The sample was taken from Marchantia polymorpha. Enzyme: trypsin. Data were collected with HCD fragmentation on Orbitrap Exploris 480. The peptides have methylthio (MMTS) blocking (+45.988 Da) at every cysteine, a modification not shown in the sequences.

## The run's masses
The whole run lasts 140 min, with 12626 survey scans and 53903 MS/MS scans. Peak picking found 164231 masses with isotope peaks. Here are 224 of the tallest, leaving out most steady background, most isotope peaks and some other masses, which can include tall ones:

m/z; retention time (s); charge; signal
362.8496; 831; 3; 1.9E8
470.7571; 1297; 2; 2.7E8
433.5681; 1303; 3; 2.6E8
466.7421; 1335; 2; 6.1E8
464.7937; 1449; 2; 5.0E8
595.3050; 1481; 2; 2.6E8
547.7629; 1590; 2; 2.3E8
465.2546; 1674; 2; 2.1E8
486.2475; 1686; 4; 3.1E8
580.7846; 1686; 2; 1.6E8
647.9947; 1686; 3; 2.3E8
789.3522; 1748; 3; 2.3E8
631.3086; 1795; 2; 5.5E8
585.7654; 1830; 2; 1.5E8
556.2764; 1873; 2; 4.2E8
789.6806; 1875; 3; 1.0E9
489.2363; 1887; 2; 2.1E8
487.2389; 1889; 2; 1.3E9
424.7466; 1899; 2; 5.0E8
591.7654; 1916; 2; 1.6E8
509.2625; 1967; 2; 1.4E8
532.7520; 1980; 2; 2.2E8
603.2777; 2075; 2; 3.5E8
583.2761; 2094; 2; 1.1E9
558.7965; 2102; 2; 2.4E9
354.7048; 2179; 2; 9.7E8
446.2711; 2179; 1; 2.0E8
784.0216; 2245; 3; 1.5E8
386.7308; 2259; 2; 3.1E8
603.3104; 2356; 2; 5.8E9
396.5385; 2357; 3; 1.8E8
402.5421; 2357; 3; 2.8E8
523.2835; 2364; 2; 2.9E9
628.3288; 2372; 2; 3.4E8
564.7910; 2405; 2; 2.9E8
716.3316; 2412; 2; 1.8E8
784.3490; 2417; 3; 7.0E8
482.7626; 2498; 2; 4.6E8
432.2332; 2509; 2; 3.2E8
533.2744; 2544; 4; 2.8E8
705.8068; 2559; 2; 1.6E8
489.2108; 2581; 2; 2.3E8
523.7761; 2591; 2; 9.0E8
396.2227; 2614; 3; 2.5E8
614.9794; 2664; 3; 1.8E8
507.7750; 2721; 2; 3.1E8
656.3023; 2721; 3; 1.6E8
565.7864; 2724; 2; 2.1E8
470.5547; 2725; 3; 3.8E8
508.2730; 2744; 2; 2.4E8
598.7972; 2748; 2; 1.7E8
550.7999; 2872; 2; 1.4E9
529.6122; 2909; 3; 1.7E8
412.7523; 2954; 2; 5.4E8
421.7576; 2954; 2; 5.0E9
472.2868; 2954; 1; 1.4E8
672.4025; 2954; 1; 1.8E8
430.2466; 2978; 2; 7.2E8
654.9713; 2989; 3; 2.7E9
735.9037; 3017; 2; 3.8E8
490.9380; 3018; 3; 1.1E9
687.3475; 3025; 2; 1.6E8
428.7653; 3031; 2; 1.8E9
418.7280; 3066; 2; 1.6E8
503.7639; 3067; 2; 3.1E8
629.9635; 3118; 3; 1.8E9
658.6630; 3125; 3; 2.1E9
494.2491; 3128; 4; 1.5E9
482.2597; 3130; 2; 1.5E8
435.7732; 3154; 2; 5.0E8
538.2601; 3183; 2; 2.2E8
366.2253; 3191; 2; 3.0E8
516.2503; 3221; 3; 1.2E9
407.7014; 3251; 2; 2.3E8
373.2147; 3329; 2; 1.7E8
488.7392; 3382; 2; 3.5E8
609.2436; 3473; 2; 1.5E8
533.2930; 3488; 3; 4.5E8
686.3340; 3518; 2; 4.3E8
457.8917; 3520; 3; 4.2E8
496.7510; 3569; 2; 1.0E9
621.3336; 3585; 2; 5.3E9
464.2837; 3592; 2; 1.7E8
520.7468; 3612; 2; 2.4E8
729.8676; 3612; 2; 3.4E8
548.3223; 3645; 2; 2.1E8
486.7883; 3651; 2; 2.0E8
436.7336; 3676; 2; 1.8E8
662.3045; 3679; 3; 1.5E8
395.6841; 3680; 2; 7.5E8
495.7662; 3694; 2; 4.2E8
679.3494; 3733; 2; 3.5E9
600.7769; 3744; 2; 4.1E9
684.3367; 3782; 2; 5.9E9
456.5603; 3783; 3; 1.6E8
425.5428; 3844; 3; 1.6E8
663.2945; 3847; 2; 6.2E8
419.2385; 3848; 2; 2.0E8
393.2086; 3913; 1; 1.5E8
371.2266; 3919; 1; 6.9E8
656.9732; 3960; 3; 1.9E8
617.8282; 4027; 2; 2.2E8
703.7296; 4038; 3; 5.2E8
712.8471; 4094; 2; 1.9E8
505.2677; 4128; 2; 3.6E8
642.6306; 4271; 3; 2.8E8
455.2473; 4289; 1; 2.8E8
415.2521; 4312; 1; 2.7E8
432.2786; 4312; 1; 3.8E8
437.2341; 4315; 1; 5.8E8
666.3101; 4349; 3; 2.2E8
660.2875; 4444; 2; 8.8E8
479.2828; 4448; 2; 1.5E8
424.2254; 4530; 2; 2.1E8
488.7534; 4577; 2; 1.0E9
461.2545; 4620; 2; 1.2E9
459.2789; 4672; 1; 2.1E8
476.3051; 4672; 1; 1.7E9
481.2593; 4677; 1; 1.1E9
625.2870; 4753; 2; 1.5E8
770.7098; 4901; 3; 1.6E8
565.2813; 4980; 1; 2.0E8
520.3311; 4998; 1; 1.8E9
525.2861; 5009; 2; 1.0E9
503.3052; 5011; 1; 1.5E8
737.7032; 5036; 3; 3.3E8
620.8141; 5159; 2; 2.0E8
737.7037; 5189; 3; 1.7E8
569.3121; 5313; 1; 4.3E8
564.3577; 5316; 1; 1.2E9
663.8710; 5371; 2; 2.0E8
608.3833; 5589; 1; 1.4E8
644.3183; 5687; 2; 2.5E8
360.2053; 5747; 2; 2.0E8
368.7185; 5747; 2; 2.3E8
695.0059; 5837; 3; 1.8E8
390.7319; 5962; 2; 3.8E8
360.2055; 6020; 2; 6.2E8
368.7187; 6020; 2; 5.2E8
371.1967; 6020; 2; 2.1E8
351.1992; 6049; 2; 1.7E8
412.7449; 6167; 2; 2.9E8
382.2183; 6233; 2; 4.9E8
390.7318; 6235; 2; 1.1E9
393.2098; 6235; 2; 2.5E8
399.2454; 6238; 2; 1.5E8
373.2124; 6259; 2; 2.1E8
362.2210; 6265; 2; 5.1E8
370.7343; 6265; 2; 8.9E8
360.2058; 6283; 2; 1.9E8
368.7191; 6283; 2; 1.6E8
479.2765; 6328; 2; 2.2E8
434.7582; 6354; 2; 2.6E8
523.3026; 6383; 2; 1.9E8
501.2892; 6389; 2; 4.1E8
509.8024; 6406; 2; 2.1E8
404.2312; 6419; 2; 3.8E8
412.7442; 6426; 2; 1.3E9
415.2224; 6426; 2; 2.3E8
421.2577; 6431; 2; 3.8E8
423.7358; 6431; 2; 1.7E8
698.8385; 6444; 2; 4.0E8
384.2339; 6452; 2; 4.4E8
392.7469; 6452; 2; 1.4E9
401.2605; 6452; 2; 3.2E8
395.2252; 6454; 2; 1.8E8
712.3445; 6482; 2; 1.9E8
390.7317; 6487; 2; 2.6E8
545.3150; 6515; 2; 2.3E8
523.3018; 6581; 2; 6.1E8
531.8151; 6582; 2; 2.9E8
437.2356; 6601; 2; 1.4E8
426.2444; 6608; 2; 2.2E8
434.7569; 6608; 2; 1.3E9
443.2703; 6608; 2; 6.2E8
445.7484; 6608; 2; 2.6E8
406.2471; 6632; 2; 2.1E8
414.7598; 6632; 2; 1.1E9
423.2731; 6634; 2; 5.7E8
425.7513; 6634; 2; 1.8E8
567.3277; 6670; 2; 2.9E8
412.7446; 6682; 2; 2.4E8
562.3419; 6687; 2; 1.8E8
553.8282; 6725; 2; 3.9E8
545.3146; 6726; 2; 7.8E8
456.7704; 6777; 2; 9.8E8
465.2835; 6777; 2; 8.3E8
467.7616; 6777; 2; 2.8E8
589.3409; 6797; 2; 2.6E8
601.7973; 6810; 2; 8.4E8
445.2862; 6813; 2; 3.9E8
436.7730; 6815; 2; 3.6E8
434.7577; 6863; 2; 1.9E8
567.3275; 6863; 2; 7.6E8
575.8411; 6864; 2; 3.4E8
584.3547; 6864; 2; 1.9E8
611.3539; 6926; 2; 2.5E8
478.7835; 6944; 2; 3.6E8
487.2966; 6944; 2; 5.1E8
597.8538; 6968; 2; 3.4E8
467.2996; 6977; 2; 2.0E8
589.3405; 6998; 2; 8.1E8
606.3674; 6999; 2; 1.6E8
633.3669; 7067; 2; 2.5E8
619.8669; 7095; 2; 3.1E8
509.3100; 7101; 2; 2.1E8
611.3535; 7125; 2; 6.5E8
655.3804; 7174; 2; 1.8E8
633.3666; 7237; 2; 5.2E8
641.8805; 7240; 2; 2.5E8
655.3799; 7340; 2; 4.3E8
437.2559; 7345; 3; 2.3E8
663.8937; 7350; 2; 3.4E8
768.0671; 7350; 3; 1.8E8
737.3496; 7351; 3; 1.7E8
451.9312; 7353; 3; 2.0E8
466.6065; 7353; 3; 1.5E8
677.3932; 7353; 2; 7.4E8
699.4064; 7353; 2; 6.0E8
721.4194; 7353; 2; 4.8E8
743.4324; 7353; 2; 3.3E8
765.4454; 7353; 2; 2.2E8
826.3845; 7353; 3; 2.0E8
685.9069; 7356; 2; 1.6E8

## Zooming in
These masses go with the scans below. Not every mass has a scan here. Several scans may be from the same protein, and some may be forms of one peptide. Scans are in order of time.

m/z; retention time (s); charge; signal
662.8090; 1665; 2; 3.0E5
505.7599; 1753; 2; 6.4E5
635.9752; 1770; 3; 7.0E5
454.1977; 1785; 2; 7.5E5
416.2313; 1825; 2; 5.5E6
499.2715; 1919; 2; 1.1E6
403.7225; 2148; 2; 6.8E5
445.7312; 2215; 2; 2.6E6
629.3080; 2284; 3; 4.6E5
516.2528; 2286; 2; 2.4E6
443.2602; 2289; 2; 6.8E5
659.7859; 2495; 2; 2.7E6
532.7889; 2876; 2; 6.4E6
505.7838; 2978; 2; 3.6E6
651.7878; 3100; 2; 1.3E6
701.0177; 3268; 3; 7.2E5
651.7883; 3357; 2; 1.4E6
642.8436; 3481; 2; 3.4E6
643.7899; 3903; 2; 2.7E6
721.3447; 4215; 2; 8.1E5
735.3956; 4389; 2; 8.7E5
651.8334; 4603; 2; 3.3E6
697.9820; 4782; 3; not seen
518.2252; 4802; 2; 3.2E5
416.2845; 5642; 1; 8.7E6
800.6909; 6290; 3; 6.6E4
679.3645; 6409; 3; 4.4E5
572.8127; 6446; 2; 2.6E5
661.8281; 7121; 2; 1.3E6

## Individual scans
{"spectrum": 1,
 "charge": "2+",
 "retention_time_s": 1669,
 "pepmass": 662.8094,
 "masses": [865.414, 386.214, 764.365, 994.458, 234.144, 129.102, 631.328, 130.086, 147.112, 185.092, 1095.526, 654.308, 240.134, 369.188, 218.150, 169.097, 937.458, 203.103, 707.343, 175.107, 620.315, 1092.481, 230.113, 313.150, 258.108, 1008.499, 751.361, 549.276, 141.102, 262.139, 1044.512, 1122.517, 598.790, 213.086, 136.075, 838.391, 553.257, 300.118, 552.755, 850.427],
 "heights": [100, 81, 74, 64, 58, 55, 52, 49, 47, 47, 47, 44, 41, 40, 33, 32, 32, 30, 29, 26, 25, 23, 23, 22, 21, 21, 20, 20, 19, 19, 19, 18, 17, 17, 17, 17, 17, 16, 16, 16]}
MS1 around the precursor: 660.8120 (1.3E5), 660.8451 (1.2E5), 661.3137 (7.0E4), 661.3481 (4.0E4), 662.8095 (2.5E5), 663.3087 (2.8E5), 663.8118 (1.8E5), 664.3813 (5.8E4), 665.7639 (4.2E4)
Possible peptides: {"TTQETGSAYPGGR": "99%"}
Peak assignments: 865.414: y9, 386.214: y4, 764.365: y8, 994.458: y10, 185.092: b2-H2O, 369.188: y4-NH3, 203.103: b2, 707.343: y7, 175.107: a2, 620.315: y6, 230.113: internal TQ, 313.150: b3-H2O, 258.108: internal QE, 549.276: y5, 1122.517: y11, 136.075: Y immonium, 553.257: y11-H2O++ 13C, 552.755: y11-H2O++

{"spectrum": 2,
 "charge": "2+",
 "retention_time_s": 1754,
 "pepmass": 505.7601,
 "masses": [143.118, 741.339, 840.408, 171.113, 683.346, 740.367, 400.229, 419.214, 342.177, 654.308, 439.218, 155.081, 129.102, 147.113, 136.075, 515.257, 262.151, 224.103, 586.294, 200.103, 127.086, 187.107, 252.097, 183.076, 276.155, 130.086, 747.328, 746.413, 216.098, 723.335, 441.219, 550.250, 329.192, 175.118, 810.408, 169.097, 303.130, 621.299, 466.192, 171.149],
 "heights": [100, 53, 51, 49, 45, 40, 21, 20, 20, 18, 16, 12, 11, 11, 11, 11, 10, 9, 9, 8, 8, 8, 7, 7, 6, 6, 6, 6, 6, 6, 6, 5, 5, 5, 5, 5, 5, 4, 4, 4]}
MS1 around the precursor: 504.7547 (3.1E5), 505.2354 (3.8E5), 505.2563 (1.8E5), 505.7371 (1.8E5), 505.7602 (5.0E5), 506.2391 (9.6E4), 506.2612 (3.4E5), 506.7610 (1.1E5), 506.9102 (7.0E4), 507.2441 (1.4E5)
Possible peptides: {"AVVSSQYEK": "99%"}
Peak assignments: 143.118: a2, 741.339: y6, 840.408: y7, 171.113: b2, 654.308: y5, 439.218: y3, 129.102: y1-H2O, 147.113: y1, 136.075: Y immonium, 187.107: internal VS, 276.155: y2, 130.086: y1-NH3, 216.098: internal SQ, 723.335: y6-H2O, 550.250: y4-NH3, 169.097: internal VS-H2O, 303.130: internal SSQ, 466.192: internal SSQY

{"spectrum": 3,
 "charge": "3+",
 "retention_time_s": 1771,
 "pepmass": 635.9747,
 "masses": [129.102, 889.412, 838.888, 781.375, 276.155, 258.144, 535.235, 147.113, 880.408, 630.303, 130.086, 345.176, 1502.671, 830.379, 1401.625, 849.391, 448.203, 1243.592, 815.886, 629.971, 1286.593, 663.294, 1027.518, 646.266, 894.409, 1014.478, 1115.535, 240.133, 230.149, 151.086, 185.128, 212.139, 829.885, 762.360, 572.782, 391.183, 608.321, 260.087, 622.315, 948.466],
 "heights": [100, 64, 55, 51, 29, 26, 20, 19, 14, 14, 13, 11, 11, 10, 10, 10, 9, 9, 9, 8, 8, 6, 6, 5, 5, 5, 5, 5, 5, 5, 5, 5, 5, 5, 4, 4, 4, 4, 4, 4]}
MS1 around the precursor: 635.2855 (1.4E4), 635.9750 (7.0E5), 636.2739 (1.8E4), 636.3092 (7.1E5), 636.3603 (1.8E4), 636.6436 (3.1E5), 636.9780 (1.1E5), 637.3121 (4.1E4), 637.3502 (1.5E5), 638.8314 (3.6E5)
Possible peptides: {"KTN(+0.98)GGVRDEVSVQSGDEK": "99%"}
Peak assignments: 129.102: y1-H2O, 889.412: y17++, 838.888: y16++, 781.375: y15++, 276.155: y2, 258.144: y2-H2O, 535.235: y5, 147.113: y1, 880.408: b17++, 630.303: p-NH3+++, 130.086: y1-NH3, 345.176: b3, 830.379: y16-NH3++, 849.391: y8, 448.203: y4, 815.886: b16++, 629.971: p-H2O+++, 663.294: y6, 646.266: y6-NH3, 230.149: b2, 212.139: b2-H2O, 829.885: y16-H2O++, 762.360: y7, 572.782: b11++, 391.183: y3, 260.087: internal SGD, 622.315: b12++, 948.466: y9

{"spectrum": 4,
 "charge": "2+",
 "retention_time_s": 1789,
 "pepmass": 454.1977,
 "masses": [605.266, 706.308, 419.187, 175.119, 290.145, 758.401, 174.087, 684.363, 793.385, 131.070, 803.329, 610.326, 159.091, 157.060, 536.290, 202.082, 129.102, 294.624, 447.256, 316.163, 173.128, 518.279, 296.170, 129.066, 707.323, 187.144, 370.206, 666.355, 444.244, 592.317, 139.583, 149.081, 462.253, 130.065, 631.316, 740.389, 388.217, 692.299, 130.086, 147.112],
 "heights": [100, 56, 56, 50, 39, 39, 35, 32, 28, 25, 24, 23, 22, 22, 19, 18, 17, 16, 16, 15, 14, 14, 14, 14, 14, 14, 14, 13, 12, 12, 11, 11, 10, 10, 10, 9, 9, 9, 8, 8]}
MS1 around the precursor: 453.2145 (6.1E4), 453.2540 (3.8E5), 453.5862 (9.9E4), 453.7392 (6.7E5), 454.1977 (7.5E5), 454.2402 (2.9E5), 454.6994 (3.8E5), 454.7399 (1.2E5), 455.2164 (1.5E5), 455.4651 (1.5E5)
Possible peptides: {"NSTWEDR": "85%", "another sequence or form": "15%"}
Peak assignments: 605.266: y4, 706.308: y5, 419.187: y3, 175.119: y1, 290.145: y2, 174.087: a2, 159.091: W immonium, 202.082: b2, 294.624: y4-NH3++

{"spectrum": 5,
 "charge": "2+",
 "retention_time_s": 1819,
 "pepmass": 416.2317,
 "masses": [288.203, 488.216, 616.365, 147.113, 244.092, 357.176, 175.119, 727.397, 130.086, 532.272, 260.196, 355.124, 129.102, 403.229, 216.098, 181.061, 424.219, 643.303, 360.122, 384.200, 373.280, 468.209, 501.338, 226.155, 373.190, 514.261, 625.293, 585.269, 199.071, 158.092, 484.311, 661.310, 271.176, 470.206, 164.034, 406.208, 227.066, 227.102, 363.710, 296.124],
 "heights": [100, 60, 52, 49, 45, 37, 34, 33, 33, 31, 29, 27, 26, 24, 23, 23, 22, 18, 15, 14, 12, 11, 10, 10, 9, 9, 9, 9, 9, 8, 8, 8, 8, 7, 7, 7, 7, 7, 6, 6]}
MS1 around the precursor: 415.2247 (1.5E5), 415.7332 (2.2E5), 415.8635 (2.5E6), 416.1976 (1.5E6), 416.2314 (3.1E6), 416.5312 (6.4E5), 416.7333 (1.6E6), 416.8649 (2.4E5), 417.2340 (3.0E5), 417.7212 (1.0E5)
Possible peptides: {"SQDQLIK": "99%"}
Peak assignments: 616.365: y5, 147.113: y1, 357.176: internal DQL, 727.397: y6-NH3, 130.086: y1-NH3, 260.196: y2, 129.102: y1-H2O, 216.098: b2, 373.280: y3, 501.338: y4, 199.071: b2-NH3, 484.311: y4-NH3, 363.710: y6-H2O++
Likely co-fragmented peptide: KPM(+15.99)DPEEDLR (3+), giving 175.119: y1, 226.155: b2, 288.203: y2, 373.190: b3, 403.229: y3, 488.216: b4, 532.272: y4, 585.269: b5, 661.310: y5

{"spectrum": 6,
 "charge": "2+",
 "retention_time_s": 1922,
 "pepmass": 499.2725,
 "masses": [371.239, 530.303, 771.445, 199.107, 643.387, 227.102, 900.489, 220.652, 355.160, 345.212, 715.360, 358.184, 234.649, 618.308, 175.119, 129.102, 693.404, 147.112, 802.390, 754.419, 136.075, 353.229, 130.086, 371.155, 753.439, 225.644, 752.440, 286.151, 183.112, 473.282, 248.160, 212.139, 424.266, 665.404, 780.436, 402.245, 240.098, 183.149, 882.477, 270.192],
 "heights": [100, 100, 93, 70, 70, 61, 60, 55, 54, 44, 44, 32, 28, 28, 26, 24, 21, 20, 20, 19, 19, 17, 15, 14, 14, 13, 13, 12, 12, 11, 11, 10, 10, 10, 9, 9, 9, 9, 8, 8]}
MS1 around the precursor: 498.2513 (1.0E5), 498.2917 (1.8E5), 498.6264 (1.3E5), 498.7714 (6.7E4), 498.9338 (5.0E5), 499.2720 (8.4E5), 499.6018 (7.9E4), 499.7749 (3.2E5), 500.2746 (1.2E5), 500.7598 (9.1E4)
Possible peptides: {"PEQIGAVQR": "99%"}
Peak assignments: 530.303: y5, 771.445: y7, 199.107: a2, 643.387: y6, 227.102: b2, 900.489: y8, 355.160: b3, 175.119: y1, 754.419: y7-NH3, 286.151: y2-NH3, 473.282: y4, 402.245: y3, 882.477: y8-H2O

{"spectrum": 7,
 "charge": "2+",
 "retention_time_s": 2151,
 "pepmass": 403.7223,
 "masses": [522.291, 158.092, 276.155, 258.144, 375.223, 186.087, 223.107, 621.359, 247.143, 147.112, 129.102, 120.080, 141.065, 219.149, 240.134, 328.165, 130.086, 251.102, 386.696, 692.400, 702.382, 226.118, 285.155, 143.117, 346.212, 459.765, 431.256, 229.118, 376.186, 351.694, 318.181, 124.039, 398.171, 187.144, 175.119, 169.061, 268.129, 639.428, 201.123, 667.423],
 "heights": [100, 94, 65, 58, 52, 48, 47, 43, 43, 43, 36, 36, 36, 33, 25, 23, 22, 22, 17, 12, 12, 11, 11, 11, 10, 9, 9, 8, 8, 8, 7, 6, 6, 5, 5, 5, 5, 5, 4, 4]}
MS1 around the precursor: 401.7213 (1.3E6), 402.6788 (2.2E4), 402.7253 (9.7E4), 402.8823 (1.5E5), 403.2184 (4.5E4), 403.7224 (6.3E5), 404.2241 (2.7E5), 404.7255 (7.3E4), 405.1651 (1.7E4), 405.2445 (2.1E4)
Possible peptides: {"NAVFVEK": "99%"}
Peak assignments: 522.291: y4, 158.092: a2, 276.155: y2, 258.144: y2-H2O, 375.223: y3, 186.087: b2, 621.359: y5, 247.143: internal VF, 147.112: y1, 129.102: y1-H2O, 120.080: F immonium, 219.149: internal VF-CO, 130.086: y1-NH3, 692.400: y6, 285.155: b3, 346.212: internal VFV, 229.118: internal VE, 376.186: internal FVE, 318.181: internal AVF, 169.061: b2-NH3, 268.129: b3-NH3, 201.123: internal VE-CO

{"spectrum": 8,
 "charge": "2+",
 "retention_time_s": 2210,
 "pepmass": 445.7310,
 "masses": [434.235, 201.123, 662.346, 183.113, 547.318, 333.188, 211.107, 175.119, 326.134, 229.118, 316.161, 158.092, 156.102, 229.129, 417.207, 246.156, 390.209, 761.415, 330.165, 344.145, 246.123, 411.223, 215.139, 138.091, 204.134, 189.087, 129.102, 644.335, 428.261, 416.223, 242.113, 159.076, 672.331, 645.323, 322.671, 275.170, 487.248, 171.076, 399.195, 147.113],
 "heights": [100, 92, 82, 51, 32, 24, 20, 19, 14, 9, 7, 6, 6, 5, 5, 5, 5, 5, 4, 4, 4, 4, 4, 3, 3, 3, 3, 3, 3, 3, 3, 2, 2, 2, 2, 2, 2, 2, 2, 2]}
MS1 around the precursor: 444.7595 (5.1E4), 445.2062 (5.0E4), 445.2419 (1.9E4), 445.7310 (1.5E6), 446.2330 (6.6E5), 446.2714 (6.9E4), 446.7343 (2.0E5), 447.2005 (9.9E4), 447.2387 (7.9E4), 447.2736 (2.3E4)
Possible peptides: {"EVDITSAR": "99%"}
Peak assignments: 434.235: y4, 201.123: a2, 662.346: y6, 547.318: y5, 333.188: y3, 211.107: b2-H2O, 175.119: y1, 326.134: b3-H2O, 229.118: b2, 316.161: y3-NH3, 158.092: y1-NH3, 229.129: y2-NH3, 417.207: y4-NH3, 246.156: y2, 761.415: y7, 330.165: internal DIT, 344.145: b3, 215.139: internal IT, 189.087: internal TS, 644.335: y6-H2O, 416.223: y4-H2O, 159.076: internal SA, 645.323: y6-NH3, 322.671: y6-H2O++, 171.076: internal TS-H2O

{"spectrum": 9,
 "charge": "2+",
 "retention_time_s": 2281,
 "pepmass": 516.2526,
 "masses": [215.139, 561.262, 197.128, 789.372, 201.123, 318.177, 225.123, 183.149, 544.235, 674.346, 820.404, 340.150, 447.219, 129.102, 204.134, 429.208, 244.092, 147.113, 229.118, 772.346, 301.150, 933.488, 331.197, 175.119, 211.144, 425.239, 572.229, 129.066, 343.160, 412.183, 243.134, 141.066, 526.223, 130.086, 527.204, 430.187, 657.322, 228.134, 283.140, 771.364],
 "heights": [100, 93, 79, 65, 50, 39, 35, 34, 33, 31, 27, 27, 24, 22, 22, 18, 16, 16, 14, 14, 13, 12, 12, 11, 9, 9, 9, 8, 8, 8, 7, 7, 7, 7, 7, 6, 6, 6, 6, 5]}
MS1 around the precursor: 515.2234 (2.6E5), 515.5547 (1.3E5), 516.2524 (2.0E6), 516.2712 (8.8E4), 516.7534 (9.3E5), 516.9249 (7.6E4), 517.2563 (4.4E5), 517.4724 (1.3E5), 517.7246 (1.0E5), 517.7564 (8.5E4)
Possible peptides: {"ELDINENGK": "99%"}
Peak assignments: 215.139: a2, 561.262: y5, 789.372: y7, 201.123: internal LD-CO, 318.177: y3, 225.123: b2-H2O, 544.235: y5-NH3, 674.346: y6, 340.150: b3-H2O, 447.219: y4, 129.102: y1-H2O, 204.134: y2, 429.208: y4-H2O, 244.092: internal NE, 147.113: y1, 229.118: internal LD, 772.346: y7-NH3, 301.150: y3-NH3, 343.160: internal DIN, 243.134: b2, 130.086: y1-NH3, 657.322: y6-NH3, 228.134: internal IN, 771.364: y7-H2O

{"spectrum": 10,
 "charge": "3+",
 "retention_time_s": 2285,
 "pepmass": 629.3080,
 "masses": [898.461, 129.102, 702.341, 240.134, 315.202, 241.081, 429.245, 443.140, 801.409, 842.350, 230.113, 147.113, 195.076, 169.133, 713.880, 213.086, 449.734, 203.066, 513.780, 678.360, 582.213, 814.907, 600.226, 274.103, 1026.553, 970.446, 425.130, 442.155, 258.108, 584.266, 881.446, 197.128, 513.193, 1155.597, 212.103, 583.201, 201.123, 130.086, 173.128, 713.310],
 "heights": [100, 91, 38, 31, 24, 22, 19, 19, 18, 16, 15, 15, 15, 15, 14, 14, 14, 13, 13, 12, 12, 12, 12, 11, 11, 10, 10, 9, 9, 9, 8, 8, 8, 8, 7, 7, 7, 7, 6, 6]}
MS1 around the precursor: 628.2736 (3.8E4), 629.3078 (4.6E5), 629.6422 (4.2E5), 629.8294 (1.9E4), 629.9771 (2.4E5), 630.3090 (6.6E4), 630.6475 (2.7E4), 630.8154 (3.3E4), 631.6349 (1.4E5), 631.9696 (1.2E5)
Possible peptides: {"QESDASLEKPVGTDNPAK": "99%"}
Peak assignments: 898.461: y9, 129.102: y1-H2O, 702.341: y7, 315.202: y3, 241.081: b2-NH3, 429.245: y4, 443.140: b4-NH3, 801.409: y8, 842.350: b8-H2O, 230.113: a2, 147.113: y1, 169.133: internal PV-CO, 713.880: y14++, 449.734: y9++, 203.066: internal SD, 513.780: y10++, 678.360: y13++, 814.907: y16++, 600.226: b6-H2O, 274.103: internal SDA, 1026.553: y10, 970.446: b9-H2O, 442.155: b4-H2O, 258.108: b2, 584.266: internal PVGTDN, 197.128: internal PV, 513.193: b5-H2O, 1155.597: y11, 212.103: internal NP, 201.123: y2-NH3, 130.086: y1-NH3, 713.310: b7-H2O

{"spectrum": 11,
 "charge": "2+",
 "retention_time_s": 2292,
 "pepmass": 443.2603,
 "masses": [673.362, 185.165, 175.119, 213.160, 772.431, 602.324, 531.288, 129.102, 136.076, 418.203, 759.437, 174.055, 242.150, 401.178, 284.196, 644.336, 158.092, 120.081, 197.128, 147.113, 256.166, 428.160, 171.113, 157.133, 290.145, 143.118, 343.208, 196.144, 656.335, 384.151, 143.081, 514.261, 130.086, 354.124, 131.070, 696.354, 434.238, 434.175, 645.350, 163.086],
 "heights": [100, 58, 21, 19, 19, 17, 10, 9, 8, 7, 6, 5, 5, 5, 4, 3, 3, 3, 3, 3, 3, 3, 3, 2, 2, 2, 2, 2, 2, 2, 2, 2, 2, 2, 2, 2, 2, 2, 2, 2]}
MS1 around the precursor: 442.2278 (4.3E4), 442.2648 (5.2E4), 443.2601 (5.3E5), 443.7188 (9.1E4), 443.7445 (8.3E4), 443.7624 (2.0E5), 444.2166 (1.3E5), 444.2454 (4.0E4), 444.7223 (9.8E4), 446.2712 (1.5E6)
Possible peptides: {"IVAAIQDR": "99%"}
Peak assignments: 673.362: y6, 185.165: a2, 175.119: y1, 213.160: b2, 772.431: y7, 602.324: y5, 531.288: y4, 418.203: y3, 242.150: internal IQ, 401.178: y3-NH3, 284.196: b3, 158.092: y1-NH3, 256.166: internal AAI, 171.113: internal VA, 290.145: y2, 143.118: internal VA-CO, 656.335: y6-NH3, 143.081: internal AA, 514.261: y4-NH3

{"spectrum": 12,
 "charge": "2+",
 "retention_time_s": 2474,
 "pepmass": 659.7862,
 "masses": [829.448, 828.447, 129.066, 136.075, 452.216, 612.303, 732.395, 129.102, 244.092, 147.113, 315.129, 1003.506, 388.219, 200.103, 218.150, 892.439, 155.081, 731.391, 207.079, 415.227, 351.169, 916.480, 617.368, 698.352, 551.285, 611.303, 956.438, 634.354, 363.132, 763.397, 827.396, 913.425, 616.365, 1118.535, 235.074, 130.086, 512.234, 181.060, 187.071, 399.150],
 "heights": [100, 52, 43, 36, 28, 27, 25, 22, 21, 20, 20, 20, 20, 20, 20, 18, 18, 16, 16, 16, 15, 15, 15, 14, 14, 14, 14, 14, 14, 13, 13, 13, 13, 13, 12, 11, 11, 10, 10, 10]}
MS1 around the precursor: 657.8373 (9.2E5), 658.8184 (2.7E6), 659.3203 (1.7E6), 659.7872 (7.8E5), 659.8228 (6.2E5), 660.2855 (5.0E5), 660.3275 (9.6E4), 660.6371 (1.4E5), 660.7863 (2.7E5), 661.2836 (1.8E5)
Possible peptides: {"M(+15.99)SQEEFVTGM(+15.99)K": "99%"}
Peak assignments: 452.216: y4, 129.102: y1-H2O, 147.113: y1, 388.219: y4-CH4SO, 892.439: y8-CH4SO, 207.079: a2, 351.169: y3, 698.352: y6, 551.285: y5, 956.438: y8, 634.354: y6-CH4SO, 363.132: b3, 763.397: y7-CH4SO, 827.396: y7, 235.074: b2, 130.086: y1-NH3

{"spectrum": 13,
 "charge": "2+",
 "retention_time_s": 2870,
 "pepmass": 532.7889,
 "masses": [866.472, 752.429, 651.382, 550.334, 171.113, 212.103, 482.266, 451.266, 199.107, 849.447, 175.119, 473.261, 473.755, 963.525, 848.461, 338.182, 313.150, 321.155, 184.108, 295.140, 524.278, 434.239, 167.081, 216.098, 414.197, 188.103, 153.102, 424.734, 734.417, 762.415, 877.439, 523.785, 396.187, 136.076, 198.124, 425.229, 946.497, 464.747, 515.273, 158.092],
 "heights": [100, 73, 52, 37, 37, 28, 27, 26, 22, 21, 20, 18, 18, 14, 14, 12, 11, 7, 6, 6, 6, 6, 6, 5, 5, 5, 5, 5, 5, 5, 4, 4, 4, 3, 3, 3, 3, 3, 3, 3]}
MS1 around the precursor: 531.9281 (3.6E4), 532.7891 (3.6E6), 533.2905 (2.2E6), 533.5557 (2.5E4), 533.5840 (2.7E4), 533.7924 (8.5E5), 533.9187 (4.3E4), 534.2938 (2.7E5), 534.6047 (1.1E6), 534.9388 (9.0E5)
Possible peptides: {"TPNTTVLYR": "99%"}
Peak assignments: 866.472: y7, 752.429: y6, 651.382: y5, 550.334: y4, 171.113: a2, 212.103: internal PN, 482.266: y8++, 451.266: y3, 199.107: b2, 849.447: y7-NH3, 175.119: y1, 473.261: y8-H2O++, 473.755: y8-NH3++, 963.525: y8, 848.461: y7-H2O, 338.182: y2, 313.150: b3, 321.155: y2-NH3, 184.108: internal PN-CO, 295.140: b3-H2O, 524.278: p-NH3++, 434.239: y3-NH3, 216.098: internal NT, 414.197: b4, 188.103: internal NT-CO, 424.734: y7-H2O++, 734.417: y6-H2O, 523.785: p-H2O++, 396.187: b4-H2O, 136.076: Y immonium, 425.229: y7-NH3++, 946.497: y8-NH3, 158.092: y1-NH3

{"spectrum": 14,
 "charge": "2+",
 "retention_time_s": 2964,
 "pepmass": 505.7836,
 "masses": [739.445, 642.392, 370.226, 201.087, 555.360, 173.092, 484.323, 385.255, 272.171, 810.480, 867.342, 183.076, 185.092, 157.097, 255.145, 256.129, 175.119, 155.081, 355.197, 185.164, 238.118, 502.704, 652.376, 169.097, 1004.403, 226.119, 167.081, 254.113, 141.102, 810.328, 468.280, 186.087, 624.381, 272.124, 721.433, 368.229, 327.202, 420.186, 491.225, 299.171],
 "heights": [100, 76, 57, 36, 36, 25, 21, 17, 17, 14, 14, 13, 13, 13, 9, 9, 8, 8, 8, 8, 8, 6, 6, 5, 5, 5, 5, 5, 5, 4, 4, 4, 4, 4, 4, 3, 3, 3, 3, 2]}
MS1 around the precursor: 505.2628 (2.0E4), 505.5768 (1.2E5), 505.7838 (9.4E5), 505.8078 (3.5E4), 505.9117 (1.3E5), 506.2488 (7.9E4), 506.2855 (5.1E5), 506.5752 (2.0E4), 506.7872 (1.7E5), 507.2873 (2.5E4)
Possible peptides: {"EAAPSAVLPR": "99%"}
Peak assignments: 739.445: y7, 642.392: y6, 370.226: y7++, 201.087: b2, 555.360: y5, 173.092: a2, 484.323: y4, 385.255: y3, 272.171: y2, 810.480: y8, 183.076: b2-H2O, 185.092: internal PS, 157.097: internal PS-CO, 255.145: y2-NH3, 256.129: internal APS, 175.119: y1, 355.197: internal PSAV, 238.118: internal APS-H2O, 169.097: internal AP, 167.081: internal PS-H2O, 254.113: b3-H2O, 141.102: internal AP-CO, 468.280: internal PSAVL, 624.381: y6-H2O, 272.124: b3, 721.433: y7-H2O, 368.229: y3-NH3

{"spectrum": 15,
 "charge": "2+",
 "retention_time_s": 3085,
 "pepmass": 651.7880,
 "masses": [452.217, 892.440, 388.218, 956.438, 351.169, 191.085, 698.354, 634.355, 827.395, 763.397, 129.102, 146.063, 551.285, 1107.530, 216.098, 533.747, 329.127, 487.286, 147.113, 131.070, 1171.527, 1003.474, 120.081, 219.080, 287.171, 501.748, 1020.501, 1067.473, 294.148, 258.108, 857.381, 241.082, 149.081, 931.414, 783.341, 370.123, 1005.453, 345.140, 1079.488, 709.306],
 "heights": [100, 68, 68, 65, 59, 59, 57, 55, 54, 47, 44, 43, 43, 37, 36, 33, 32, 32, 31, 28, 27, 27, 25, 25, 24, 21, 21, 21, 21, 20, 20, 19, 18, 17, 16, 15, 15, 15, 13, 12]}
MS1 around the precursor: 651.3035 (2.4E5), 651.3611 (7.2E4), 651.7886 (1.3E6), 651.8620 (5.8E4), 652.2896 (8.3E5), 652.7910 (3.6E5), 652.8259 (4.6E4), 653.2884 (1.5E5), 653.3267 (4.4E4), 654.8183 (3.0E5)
Compared with scan 12, this peptide measures about 16.00 Da lighter. Shared peaks include scan 12's y1, y3, y4, y5, y6, y7 and y8. Shifted by that mass: that scan's b2 to 219.080.
Possible peptides: {"MSQEEFVTGM(+15.99)K": "99%"}
Peak assignments: 452.217: y4, 892.440: y8-CH4SO, 388.218: y4-CH4SO, 956.438: y8, 351.169: y3, 191.085: a2, 698.354: y6, 634.355: y6-CH4SO, 827.395: y7, 763.397: y7-CH4SO, 129.102: y1-H2O, 551.285: y5, 1107.530: y10-CH4SO, 216.098: internal SQ, 533.747: y9-H2O++, 329.127: b3-H2O, 487.286: y5-CH4SO, 147.113: y1, 1171.527: y10, 120.081: F immonium, 219.080: b2, 287.171: y3-CH4SO, 1020.501: y9-CH4SO, 1067.473: y9-NH3, 294.148: y2, 258.108: internal QE, 345.140: internal SQE

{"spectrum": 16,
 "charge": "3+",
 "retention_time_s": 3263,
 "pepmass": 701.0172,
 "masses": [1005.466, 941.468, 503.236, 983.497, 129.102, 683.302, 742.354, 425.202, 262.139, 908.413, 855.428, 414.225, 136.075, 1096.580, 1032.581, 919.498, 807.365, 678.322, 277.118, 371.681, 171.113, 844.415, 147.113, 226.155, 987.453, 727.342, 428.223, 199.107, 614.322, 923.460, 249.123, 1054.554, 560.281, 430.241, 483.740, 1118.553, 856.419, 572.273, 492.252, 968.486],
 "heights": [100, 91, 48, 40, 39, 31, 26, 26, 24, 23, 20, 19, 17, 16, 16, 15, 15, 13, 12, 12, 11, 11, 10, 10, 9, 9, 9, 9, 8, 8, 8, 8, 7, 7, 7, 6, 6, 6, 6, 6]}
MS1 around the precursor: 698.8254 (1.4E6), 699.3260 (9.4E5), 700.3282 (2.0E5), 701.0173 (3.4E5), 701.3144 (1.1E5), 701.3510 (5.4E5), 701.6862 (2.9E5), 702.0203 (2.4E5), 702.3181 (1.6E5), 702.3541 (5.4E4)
Possible peptides: {"KPPGTM(+15.99)NLQIPTETM(+15.99)SPAR": "99%"}
Peak assignments: 1005.466: y9, 941.468: y9-CH4SO, 503.236: y9++, 983.497: b9, 742.354: b7, 908.413: y8, 1096.580: b10, 1032.581: b10-CH4SO, 919.498: b9-CH4SO, 807.365: y7, 678.322: y6, 371.681: b7++, 171.113: internal PT-CO, 844.415: y8-CH4SO, 226.155: b2, 987.453: y9-H2O, 428.223: b8++, 199.107: internal PT, 614.322: y6-CH4SO, 1054.554: y10-CH4SO, 430.241: y4, 483.740: b9-NH3++, 1118.553: y10, 492.252: b9++

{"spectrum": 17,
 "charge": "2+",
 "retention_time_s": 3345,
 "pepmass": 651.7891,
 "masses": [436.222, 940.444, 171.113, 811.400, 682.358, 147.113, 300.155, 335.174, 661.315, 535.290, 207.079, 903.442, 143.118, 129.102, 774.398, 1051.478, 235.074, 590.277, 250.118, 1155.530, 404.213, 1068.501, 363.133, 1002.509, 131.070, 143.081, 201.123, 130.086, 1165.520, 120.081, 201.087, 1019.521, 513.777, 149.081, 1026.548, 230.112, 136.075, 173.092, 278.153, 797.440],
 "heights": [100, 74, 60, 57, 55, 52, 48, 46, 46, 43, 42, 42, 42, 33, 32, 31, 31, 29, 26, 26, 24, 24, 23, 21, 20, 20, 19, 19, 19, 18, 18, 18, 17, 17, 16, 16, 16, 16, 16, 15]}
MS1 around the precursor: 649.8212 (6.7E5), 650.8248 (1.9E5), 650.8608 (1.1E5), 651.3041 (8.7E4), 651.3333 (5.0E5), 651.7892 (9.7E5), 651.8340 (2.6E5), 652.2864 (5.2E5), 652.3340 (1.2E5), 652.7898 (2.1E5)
Against scan 12, this peptide measures about 15.99 Da lighter. The peaks in common include that scan's b2, b3 and y1. Shifted by that mass: that scan's y3 to 335.174, y4 to 436.222, y5 to 535.290, y6 to 682.358, y7 to 811.400.
Possible peptides: {"M(+15.99)SQEEFVTGMK": "99%"}
Peak assignments: 436.222: y4, 940.444: y8, 811.400: y7, 682.358: y6, 147.113: y1, 335.174: y3, 535.290: y5, 207.079: a2, 129.102: y1-H2O, 1051.478: y9-NH3, 235.074: b2, 1155.530: y10, 1068.501: y9, 363.133: b3, 201.123: internal VT, 130.086: y1-NH3, 120.081: F immonium, 278.153: y2

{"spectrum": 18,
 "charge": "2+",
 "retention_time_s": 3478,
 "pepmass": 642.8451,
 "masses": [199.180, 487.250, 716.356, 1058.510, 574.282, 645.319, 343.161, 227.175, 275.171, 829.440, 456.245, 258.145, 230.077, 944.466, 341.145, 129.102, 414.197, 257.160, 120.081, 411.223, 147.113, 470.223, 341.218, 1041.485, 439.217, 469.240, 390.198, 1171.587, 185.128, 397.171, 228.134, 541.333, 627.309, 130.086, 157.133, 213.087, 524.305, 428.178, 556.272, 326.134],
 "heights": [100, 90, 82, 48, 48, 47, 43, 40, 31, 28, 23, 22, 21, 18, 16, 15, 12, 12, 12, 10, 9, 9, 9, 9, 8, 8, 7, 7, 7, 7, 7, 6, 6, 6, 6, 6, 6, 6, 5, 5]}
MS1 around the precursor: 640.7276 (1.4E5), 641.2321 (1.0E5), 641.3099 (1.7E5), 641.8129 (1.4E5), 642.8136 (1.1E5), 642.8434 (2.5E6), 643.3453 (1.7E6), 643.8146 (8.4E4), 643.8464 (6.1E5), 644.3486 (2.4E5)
Possible peptides: {"LLNDLAASPDQK": "99%"}
Peak assignments: 199.180: a2, 487.250: y4, 716.356: y7, 1058.510: y10, 574.282: y5, 645.319: y6, 343.161: internal LND, 227.175: b2, 275.171: y2, 829.440: y8, 456.245: b4, 258.145: y2-NH3, 230.077: internal ND, 944.466: y9, 341.145: internal PDQ, 129.102: y1-H2O, 414.197: internal NDLA, 257.160: y2-H2O, 147.113: y1, 470.223: y4-NH3, 341.218: b3, 1041.485: y10-NH3, 439.217: b4-NH3, 469.240: y4-H2O, 390.198: y3, 1171.587: y11, 185.128: internal LA, 228.134: internal LN, 627.309: y6-H2O, 130.086: y1-NH3, 157.133: internal LA-CO, 213.087: internal PD, 428.178: internal SPDQ, 556.272: y5-H2O

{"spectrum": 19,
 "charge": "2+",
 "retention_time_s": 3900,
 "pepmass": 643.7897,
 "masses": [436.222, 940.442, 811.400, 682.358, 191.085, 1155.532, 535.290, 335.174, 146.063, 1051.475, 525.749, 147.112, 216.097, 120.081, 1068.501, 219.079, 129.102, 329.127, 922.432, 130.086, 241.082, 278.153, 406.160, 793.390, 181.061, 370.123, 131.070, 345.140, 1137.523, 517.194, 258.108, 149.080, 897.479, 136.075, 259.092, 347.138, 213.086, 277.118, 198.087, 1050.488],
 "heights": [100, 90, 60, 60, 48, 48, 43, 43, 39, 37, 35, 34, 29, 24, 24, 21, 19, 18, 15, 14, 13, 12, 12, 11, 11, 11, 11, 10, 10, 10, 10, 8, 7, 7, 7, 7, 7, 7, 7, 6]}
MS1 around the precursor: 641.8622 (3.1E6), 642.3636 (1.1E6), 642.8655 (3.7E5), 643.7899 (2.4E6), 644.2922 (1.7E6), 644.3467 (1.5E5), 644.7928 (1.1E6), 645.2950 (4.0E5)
Relative to scan 15, this peptide measures about 16.00 Da lighter. Recurring here: scan 15's b2 and y1. Moved by the same mass: scan 15's y2 to 278.153, y3 to 335.174, y4 to 436.222, y5 to 535.290, y6 to 682.358.
Possible peptides: {"MSQEEFVTGMK": "99%"}
Peak assignments: 436.222: y4, 940.442: y8, 811.400: y7, 682.358: y6, 191.085: a2, 1155.532: y10, 535.290: y5, 335.174: y3, 1051.475: y9-NH3, 525.749: y9-H2O++, 147.112: y1, 216.097: internal SQ, 120.081: F immonium, 1068.501: y9, 219.079: b2, 129.102: y1-H2O, 329.127: b3-H2O, 922.432: y8-H2O, 130.086: y1-NH3, 241.082: internal EE-H2O, 278.153: y2, 406.160: internal EEF, 793.390: y7-H2O, 345.140: internal SQE, 1137.523: y10-H2O, 258.108: internal QE, 259.092: internal EE, 347.138: b3, 277.118: internal EF, 198.087: internal SQ-H2O, 1050.488: y9-H2O

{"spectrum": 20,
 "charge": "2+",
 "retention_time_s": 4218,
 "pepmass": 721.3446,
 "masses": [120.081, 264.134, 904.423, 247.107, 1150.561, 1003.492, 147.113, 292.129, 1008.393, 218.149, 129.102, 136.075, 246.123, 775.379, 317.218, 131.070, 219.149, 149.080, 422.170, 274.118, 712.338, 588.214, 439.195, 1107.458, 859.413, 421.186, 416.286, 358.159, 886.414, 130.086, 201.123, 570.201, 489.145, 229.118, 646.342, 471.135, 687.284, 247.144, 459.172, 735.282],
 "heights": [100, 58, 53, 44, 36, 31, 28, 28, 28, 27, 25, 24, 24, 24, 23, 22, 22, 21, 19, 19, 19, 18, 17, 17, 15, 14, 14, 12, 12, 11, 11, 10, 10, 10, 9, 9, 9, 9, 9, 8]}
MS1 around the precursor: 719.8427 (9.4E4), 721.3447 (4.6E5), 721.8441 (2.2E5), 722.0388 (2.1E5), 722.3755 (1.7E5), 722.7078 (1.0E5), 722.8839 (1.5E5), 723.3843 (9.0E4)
Possible peptides: {"QYFVEEDDVVAK": "99%"}
Peak assignments: 120.081: F immonium, 264.134: a2, 904.423: y8, 1150.561: y10, 1003.492: y9, 147.113: y1, 292.129: b2, 1008.393: b8-H2O, 218.149: y2, 129.102: y1-H2O, 136.075: Y immonium, 775.379: y7, 317.218: y3, 219.149: internal FV-CO, 422.170: b3-NH3, 274.118: b2-H2O, 712.338: p-H2O++, 439.195: b3, 1107.458: b9-H2O, 421.186: b3-H2O, 416.286: y4, 358.159: internal VEE, 886.414: y8-H2O, 130.086: y1-NH3, 201.123: y2-NH3, 489.145: internal EEDD, 229.118: internal VE, 646.342: y6, 247.144: internal FV, 459.172: internal EDDV

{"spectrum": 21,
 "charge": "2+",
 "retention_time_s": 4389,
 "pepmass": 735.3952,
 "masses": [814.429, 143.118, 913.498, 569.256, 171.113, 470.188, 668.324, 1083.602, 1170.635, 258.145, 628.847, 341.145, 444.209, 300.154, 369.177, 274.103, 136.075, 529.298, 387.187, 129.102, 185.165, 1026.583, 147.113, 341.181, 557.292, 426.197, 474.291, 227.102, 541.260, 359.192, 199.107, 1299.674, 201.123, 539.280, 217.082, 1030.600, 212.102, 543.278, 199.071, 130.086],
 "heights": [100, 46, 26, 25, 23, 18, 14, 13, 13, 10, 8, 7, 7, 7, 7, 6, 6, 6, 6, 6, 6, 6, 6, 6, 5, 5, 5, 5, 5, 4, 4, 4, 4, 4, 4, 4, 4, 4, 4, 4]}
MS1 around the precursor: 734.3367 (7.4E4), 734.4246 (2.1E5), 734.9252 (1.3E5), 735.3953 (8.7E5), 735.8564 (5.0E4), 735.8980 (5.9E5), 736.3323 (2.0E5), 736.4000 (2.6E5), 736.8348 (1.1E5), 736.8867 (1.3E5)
Possible peptides: {"GIESGLVPNEEVVK": "99%"}
Peak assignments: 814.429: y7, 143.118: a2, 913.498: y8, 569.256: internal PNEEV, 171.113: b2, 470.188: internal PNEE, 668.324: internal PNEEVV, 1083.602: y10, 1170.635: y11, 258.145: internal SGL, 341.145: internal PNE, 444.209: b5, 300.154: b3, 369.177: b4-H2O, 274.103: internal ESG, 529.298: a6, 387.187: b4, 129.102: y1-H2O, 1026.583: y9, 147.113: y1, 557.292: b6, 426.197: b5-H2O, 474.291: y4, 359.192: a4, 1299.674: y12, 539.280: b6-H2O, 217.082: internal ES, 212.102: internal PN, 199.071: internal ES-H2O, 130.086: y1-NH3

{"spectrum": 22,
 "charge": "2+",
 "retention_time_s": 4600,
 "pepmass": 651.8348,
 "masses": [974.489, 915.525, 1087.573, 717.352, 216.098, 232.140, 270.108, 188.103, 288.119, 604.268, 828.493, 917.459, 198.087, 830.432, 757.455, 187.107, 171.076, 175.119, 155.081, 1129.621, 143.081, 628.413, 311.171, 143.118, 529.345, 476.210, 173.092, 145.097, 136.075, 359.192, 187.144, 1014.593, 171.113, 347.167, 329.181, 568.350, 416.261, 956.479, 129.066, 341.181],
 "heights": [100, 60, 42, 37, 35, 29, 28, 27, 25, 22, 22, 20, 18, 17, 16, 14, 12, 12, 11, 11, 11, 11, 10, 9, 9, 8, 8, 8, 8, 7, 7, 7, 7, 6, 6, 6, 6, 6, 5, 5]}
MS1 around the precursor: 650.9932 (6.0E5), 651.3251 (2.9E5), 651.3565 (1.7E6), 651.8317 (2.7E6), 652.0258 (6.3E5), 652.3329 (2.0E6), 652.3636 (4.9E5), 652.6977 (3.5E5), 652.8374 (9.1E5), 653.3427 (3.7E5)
Possible peptides: {"NTLGSLLQEDGR": "99%"}
Peak assignments: 974.489: y9, 1087.573: y10, 717.352: y6, 216.098: b2, 232.140: y2, 188.103: a2, 604.268: y5, 917.459: y8, 198.087: b2-H2O, 830.432: y7, 175.119: y1, 311.171: b3-H2O, 143.118: internal LG-CO, 476.210: y4, 359.192: internal TLGS, 171.113: internal LG, 347.167: y3, 329.181: b3, 956.479: y9-H2O
Likely co-fragmented peptide: ATDVSAEVLQIR (2+), giving 173.092: b2, 288.119: b3, 416.261: y3, 529.345: y4, 628.413: y5, 757.455: y6, 828.493: y7, 915.525: y8, 1014.593: y9, 1129.621: y10

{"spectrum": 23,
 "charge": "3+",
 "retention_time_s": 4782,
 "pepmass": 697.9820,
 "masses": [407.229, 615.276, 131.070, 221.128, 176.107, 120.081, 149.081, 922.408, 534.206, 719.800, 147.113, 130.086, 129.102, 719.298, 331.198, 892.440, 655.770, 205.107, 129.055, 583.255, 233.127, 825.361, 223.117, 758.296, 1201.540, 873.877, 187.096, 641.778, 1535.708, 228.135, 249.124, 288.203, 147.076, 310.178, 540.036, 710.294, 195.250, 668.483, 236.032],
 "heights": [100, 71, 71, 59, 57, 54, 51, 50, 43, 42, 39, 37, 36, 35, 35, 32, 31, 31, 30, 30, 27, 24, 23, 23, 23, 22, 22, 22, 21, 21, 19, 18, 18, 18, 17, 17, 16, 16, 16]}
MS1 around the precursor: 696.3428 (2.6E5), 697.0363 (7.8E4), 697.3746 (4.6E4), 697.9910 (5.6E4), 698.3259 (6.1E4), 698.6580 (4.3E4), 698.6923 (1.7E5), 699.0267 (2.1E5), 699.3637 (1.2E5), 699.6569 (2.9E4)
Possible peptides: {"FTPPDGFEN(+0.98)GHDLEQPYK": "95%"}
Peak assignments: 407.229: y3, 615.276: b6, 221.128: a2, 120.081: F immonium, 922.408: y16++, 147.113: y1, 130.086: y1-NH3, 129.102: y1-H2O, 892.440: y7, 825.361: y14++, 1201.540: y10, 873.877: y15++, 249.124: b2, 147.076: y2-NH3++, 310.178: y2

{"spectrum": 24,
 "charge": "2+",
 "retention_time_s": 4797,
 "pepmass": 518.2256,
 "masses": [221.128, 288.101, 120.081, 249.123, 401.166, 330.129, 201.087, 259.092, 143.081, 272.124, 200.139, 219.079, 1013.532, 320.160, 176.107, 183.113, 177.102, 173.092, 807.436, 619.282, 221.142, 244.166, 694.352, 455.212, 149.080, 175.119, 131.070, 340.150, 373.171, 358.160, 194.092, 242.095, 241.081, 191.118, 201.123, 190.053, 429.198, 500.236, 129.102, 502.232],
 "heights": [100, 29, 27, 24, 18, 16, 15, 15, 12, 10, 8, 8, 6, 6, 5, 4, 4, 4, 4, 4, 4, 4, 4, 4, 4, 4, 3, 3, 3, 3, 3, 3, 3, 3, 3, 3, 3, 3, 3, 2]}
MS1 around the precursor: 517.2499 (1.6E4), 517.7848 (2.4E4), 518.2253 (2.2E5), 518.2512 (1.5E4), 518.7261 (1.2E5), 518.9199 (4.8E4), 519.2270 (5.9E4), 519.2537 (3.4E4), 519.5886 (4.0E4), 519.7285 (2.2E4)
Possible peptides: unknown

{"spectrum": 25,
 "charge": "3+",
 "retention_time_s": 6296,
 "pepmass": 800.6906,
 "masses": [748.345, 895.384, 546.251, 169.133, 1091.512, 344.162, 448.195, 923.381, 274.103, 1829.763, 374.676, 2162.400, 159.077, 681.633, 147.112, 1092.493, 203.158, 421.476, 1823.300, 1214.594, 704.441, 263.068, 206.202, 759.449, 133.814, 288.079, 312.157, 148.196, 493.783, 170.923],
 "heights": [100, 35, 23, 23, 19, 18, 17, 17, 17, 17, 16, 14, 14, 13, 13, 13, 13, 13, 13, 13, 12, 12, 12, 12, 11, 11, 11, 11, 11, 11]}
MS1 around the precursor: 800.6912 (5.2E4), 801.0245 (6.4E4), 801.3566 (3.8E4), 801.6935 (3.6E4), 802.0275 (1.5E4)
Possible peptides: {"ESMSLM(+15.99)DLISADPVM(+15.99)PSSDGSAK": "45%", "ESM(+15.99)SLMDLISADPVM(+15.99)PSSDGSAK": "45%"}
Positional isomers that this scan does not fully resolve.
Peak assignments, assuming the first: 748.345: y8, 895.384: y9, 546.251: y11++, 344.162: internal PVM(+15.99), 448.195: y9++, 923.381: b8, 274.103: internal SAD, 374.676: y8++, 159.077: internal SA, 147.112: y1, 1092.493: y21++, 263.068: internal M(+15.99)D, 312.157: internal DPV

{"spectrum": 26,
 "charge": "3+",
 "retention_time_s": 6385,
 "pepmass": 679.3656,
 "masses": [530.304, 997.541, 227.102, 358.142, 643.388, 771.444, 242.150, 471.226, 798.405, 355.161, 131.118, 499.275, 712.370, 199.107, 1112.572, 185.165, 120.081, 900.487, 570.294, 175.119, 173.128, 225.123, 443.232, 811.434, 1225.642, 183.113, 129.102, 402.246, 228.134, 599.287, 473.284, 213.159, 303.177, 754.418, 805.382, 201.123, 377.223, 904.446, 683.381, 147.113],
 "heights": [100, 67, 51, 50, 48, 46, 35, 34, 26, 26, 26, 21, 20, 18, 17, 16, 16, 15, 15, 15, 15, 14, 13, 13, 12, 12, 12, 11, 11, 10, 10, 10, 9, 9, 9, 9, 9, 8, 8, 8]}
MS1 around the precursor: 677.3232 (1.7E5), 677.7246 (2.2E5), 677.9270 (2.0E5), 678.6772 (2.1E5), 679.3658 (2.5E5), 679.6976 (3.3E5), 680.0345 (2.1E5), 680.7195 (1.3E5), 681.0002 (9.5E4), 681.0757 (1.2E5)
Compared with scan 6, the neutral mass is about 1038.54 Da heavier. Recurring here: that scan's y1, y3, y4, y5, y6, y7 and y8.
Possible peptides: {"LQPEMIVLDPEQIGAVQR": "99%"}
Peak assignments: 530.304: y5, 997.541: y9, 227.102: internal PE, 358.142: internal PEM, 643.388: y6, 771.444: y7, 242.150: b2, 471.226: internal PEMI, 355.161: internal QPE, 499.275: y9++, 712.370: b6, 199.107: internal PE-CO, 1112.572: y10, 185.165: internal IV-CO, 900.487: y8, 570.294: internal PEMIV, 175.119: y1, 225.123: b2-NH3, 811.434: b7, 1225.642: y11, 402.246: y3, 228.134: internal VQ, 599.287: b5, 473.284: y4, 213.159: internal IV, 303.177: y2, 754.418: y7-NH3, 683.381: internal PEMIVL

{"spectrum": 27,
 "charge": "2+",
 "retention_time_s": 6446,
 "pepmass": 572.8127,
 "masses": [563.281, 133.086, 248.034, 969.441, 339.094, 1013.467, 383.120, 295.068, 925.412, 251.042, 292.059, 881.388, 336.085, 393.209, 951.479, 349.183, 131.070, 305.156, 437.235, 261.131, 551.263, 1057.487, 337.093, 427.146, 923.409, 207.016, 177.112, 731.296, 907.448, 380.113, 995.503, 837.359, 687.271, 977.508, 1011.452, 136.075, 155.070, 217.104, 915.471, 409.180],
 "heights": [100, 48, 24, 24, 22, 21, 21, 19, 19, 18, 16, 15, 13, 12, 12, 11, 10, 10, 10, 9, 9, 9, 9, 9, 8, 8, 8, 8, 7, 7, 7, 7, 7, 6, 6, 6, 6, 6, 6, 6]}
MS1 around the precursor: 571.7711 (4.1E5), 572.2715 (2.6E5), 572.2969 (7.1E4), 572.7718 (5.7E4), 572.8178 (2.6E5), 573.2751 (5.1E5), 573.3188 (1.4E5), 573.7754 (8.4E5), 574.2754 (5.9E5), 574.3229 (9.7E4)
Possible peptides: unidentified

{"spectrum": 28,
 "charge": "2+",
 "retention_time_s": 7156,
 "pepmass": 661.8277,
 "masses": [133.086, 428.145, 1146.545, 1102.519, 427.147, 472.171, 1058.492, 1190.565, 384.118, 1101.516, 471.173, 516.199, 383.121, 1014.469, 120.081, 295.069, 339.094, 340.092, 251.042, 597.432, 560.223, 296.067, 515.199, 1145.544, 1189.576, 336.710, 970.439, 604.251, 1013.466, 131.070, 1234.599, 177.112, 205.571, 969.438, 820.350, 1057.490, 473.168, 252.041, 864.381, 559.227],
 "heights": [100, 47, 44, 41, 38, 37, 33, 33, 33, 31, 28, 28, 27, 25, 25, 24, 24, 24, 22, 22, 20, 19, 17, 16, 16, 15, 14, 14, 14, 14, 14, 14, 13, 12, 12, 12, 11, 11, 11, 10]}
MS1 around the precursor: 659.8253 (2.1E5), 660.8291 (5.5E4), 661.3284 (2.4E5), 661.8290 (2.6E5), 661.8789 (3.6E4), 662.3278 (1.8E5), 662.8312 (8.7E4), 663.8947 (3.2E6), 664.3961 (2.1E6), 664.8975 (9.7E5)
Possible peptides: none found

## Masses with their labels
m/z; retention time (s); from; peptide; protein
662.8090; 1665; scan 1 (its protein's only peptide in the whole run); TTQETGSAYPGGR; RRM domain-containing protein (A0AAF6AV14) (rests on one peptide)
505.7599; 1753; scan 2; AVVSSQYEK; non-specific serine/threonine protein kinase (A0AAF6AXB7)
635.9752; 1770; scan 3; KTN(+0.98)GGVRDEVSVQSGDEK; PFK
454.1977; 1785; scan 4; NSTWEDR; SH3 domain-containing protein (A0A176VEG8)
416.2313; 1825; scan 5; SQDQLIK; SH3 domain-containing protein (A0A176VEG8)
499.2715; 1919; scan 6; PEQIGAVQR; BING4 C-terminal domain-containing protein (A0A176WDN7)
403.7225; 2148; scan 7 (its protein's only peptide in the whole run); NAVFVEK; J domain-containing protein (A0A176VC91) (rests on one peptide)
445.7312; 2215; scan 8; EVDITSAR; BING4 C-terminal domain-containing protein (A0A176WDN7)
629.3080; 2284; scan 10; QESDASLEKPVGTDNPAK; non-specific serine/threonine protein kinase (A0AAF6AXB7)
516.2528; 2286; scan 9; ELDINENGK; EF-hand domain-containing protein (A0A176WQD5)
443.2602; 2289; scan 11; IVAAIQDR; PFK
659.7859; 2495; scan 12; M(+15.99)SQEEFVTGM(+15.99)K; EF-hand domain-containing protein (A0A176WQD5)
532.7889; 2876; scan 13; TPNTTVLYR; EF-hand domain-containing protein (A0A176WQD5)
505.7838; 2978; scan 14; EAAPSAVLPR; BING4 C-terminal domain-containing protein (A0A176WDN7)
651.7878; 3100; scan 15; MSQEEFVTGM(+15.99)K; EF-hand domain-containing protein (A0A176WQD5)
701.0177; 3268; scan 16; KPPGTM(+15.99)NLQIPTETM(+15.99)SPAR; SH3 domain-containing protein (A0A176VEG8)
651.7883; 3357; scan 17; M(+15.99)SQEEFVTGMK; EF-hand domain-containing protein (A0A176WQD5)
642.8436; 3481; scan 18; LLNDLAASPDQK; SH3 domain-containing protein (A0A176VEG8)
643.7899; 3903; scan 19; MSQEEFVTGMK; EF-hand domain-containing protein (A0A176WQD5)
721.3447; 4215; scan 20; QYFVEEDDVVAK; PFK
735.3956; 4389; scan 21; GIESGLVPNEEVVK; EF-hand domain-containing protein (A0A176WQD5)
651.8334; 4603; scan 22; NTLGSLLQEDGR; EF-hand domain-containing protein (A0A176WQD5)
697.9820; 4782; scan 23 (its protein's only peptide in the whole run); FTPPDGFEN(+0.98)GHDLEQPYK; J domain-containing protein (A0A176VC91) (rests on one peptide)
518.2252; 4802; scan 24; no label; -
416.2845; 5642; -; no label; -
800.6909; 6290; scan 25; ESMSLM(+15.99)DLISADPVM(+15.99)PSSDGSAK (site uncertain); SH3 domain-containing protein (A0A176VEG8)
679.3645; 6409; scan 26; LQPEMIVLDPEQIGAVQR; BING4 C-terminal domain-containing protein (A0A176WDN7)
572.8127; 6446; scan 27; no label; -
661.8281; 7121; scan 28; no label; -

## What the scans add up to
- Scans 2 and 10: 2 peptides of non-specific serine/threonine protein kinase (Mp_3g04270, A0AAF6AXB7). These scans cover residues 377-394 and 579-587 of its 785 residues.
- Scans 3, 11 and 20: 3 peptides of ATP-dependent 6-phosphofructokinase (PFK, A0A176W1R0). These scans cover residues 141-152, 263-270 and 578-595 of its 690 residues.
- Scans 4, 5, 16, 18 and 25: 5 peptides of SH3 domain-containing protein (AXG93_909s1190, A0A176VEG8). These scans cover residues 17-58, 85-96, 860-866 and 1089-1095 of its 1214 residues.
- Scans 6, 8, 14 and 26: 4 peptides of BING4 C-terminal domain-containing protein (AXG93_1502s1240, A0A176WDN7). These scans cover residues 110-117, 438-455 and 528-537 of its 544 residues.
- Scans 7 and 23: 2 peptides of J domain-containing protein (AXG93_4101s1200, A0A176VC91). These scans cover residues 402-408 and 907-924 of its 1809 residues.
- Scans 9, 12, 13, 15, 17, 19, 21 and 22: 5 peptides of EF-hand domain-containing protein (AXG93_4491s1180, A0A176WQD5). These scans cover residues 313-333, 359-372 and 377-396 of its 625 residues.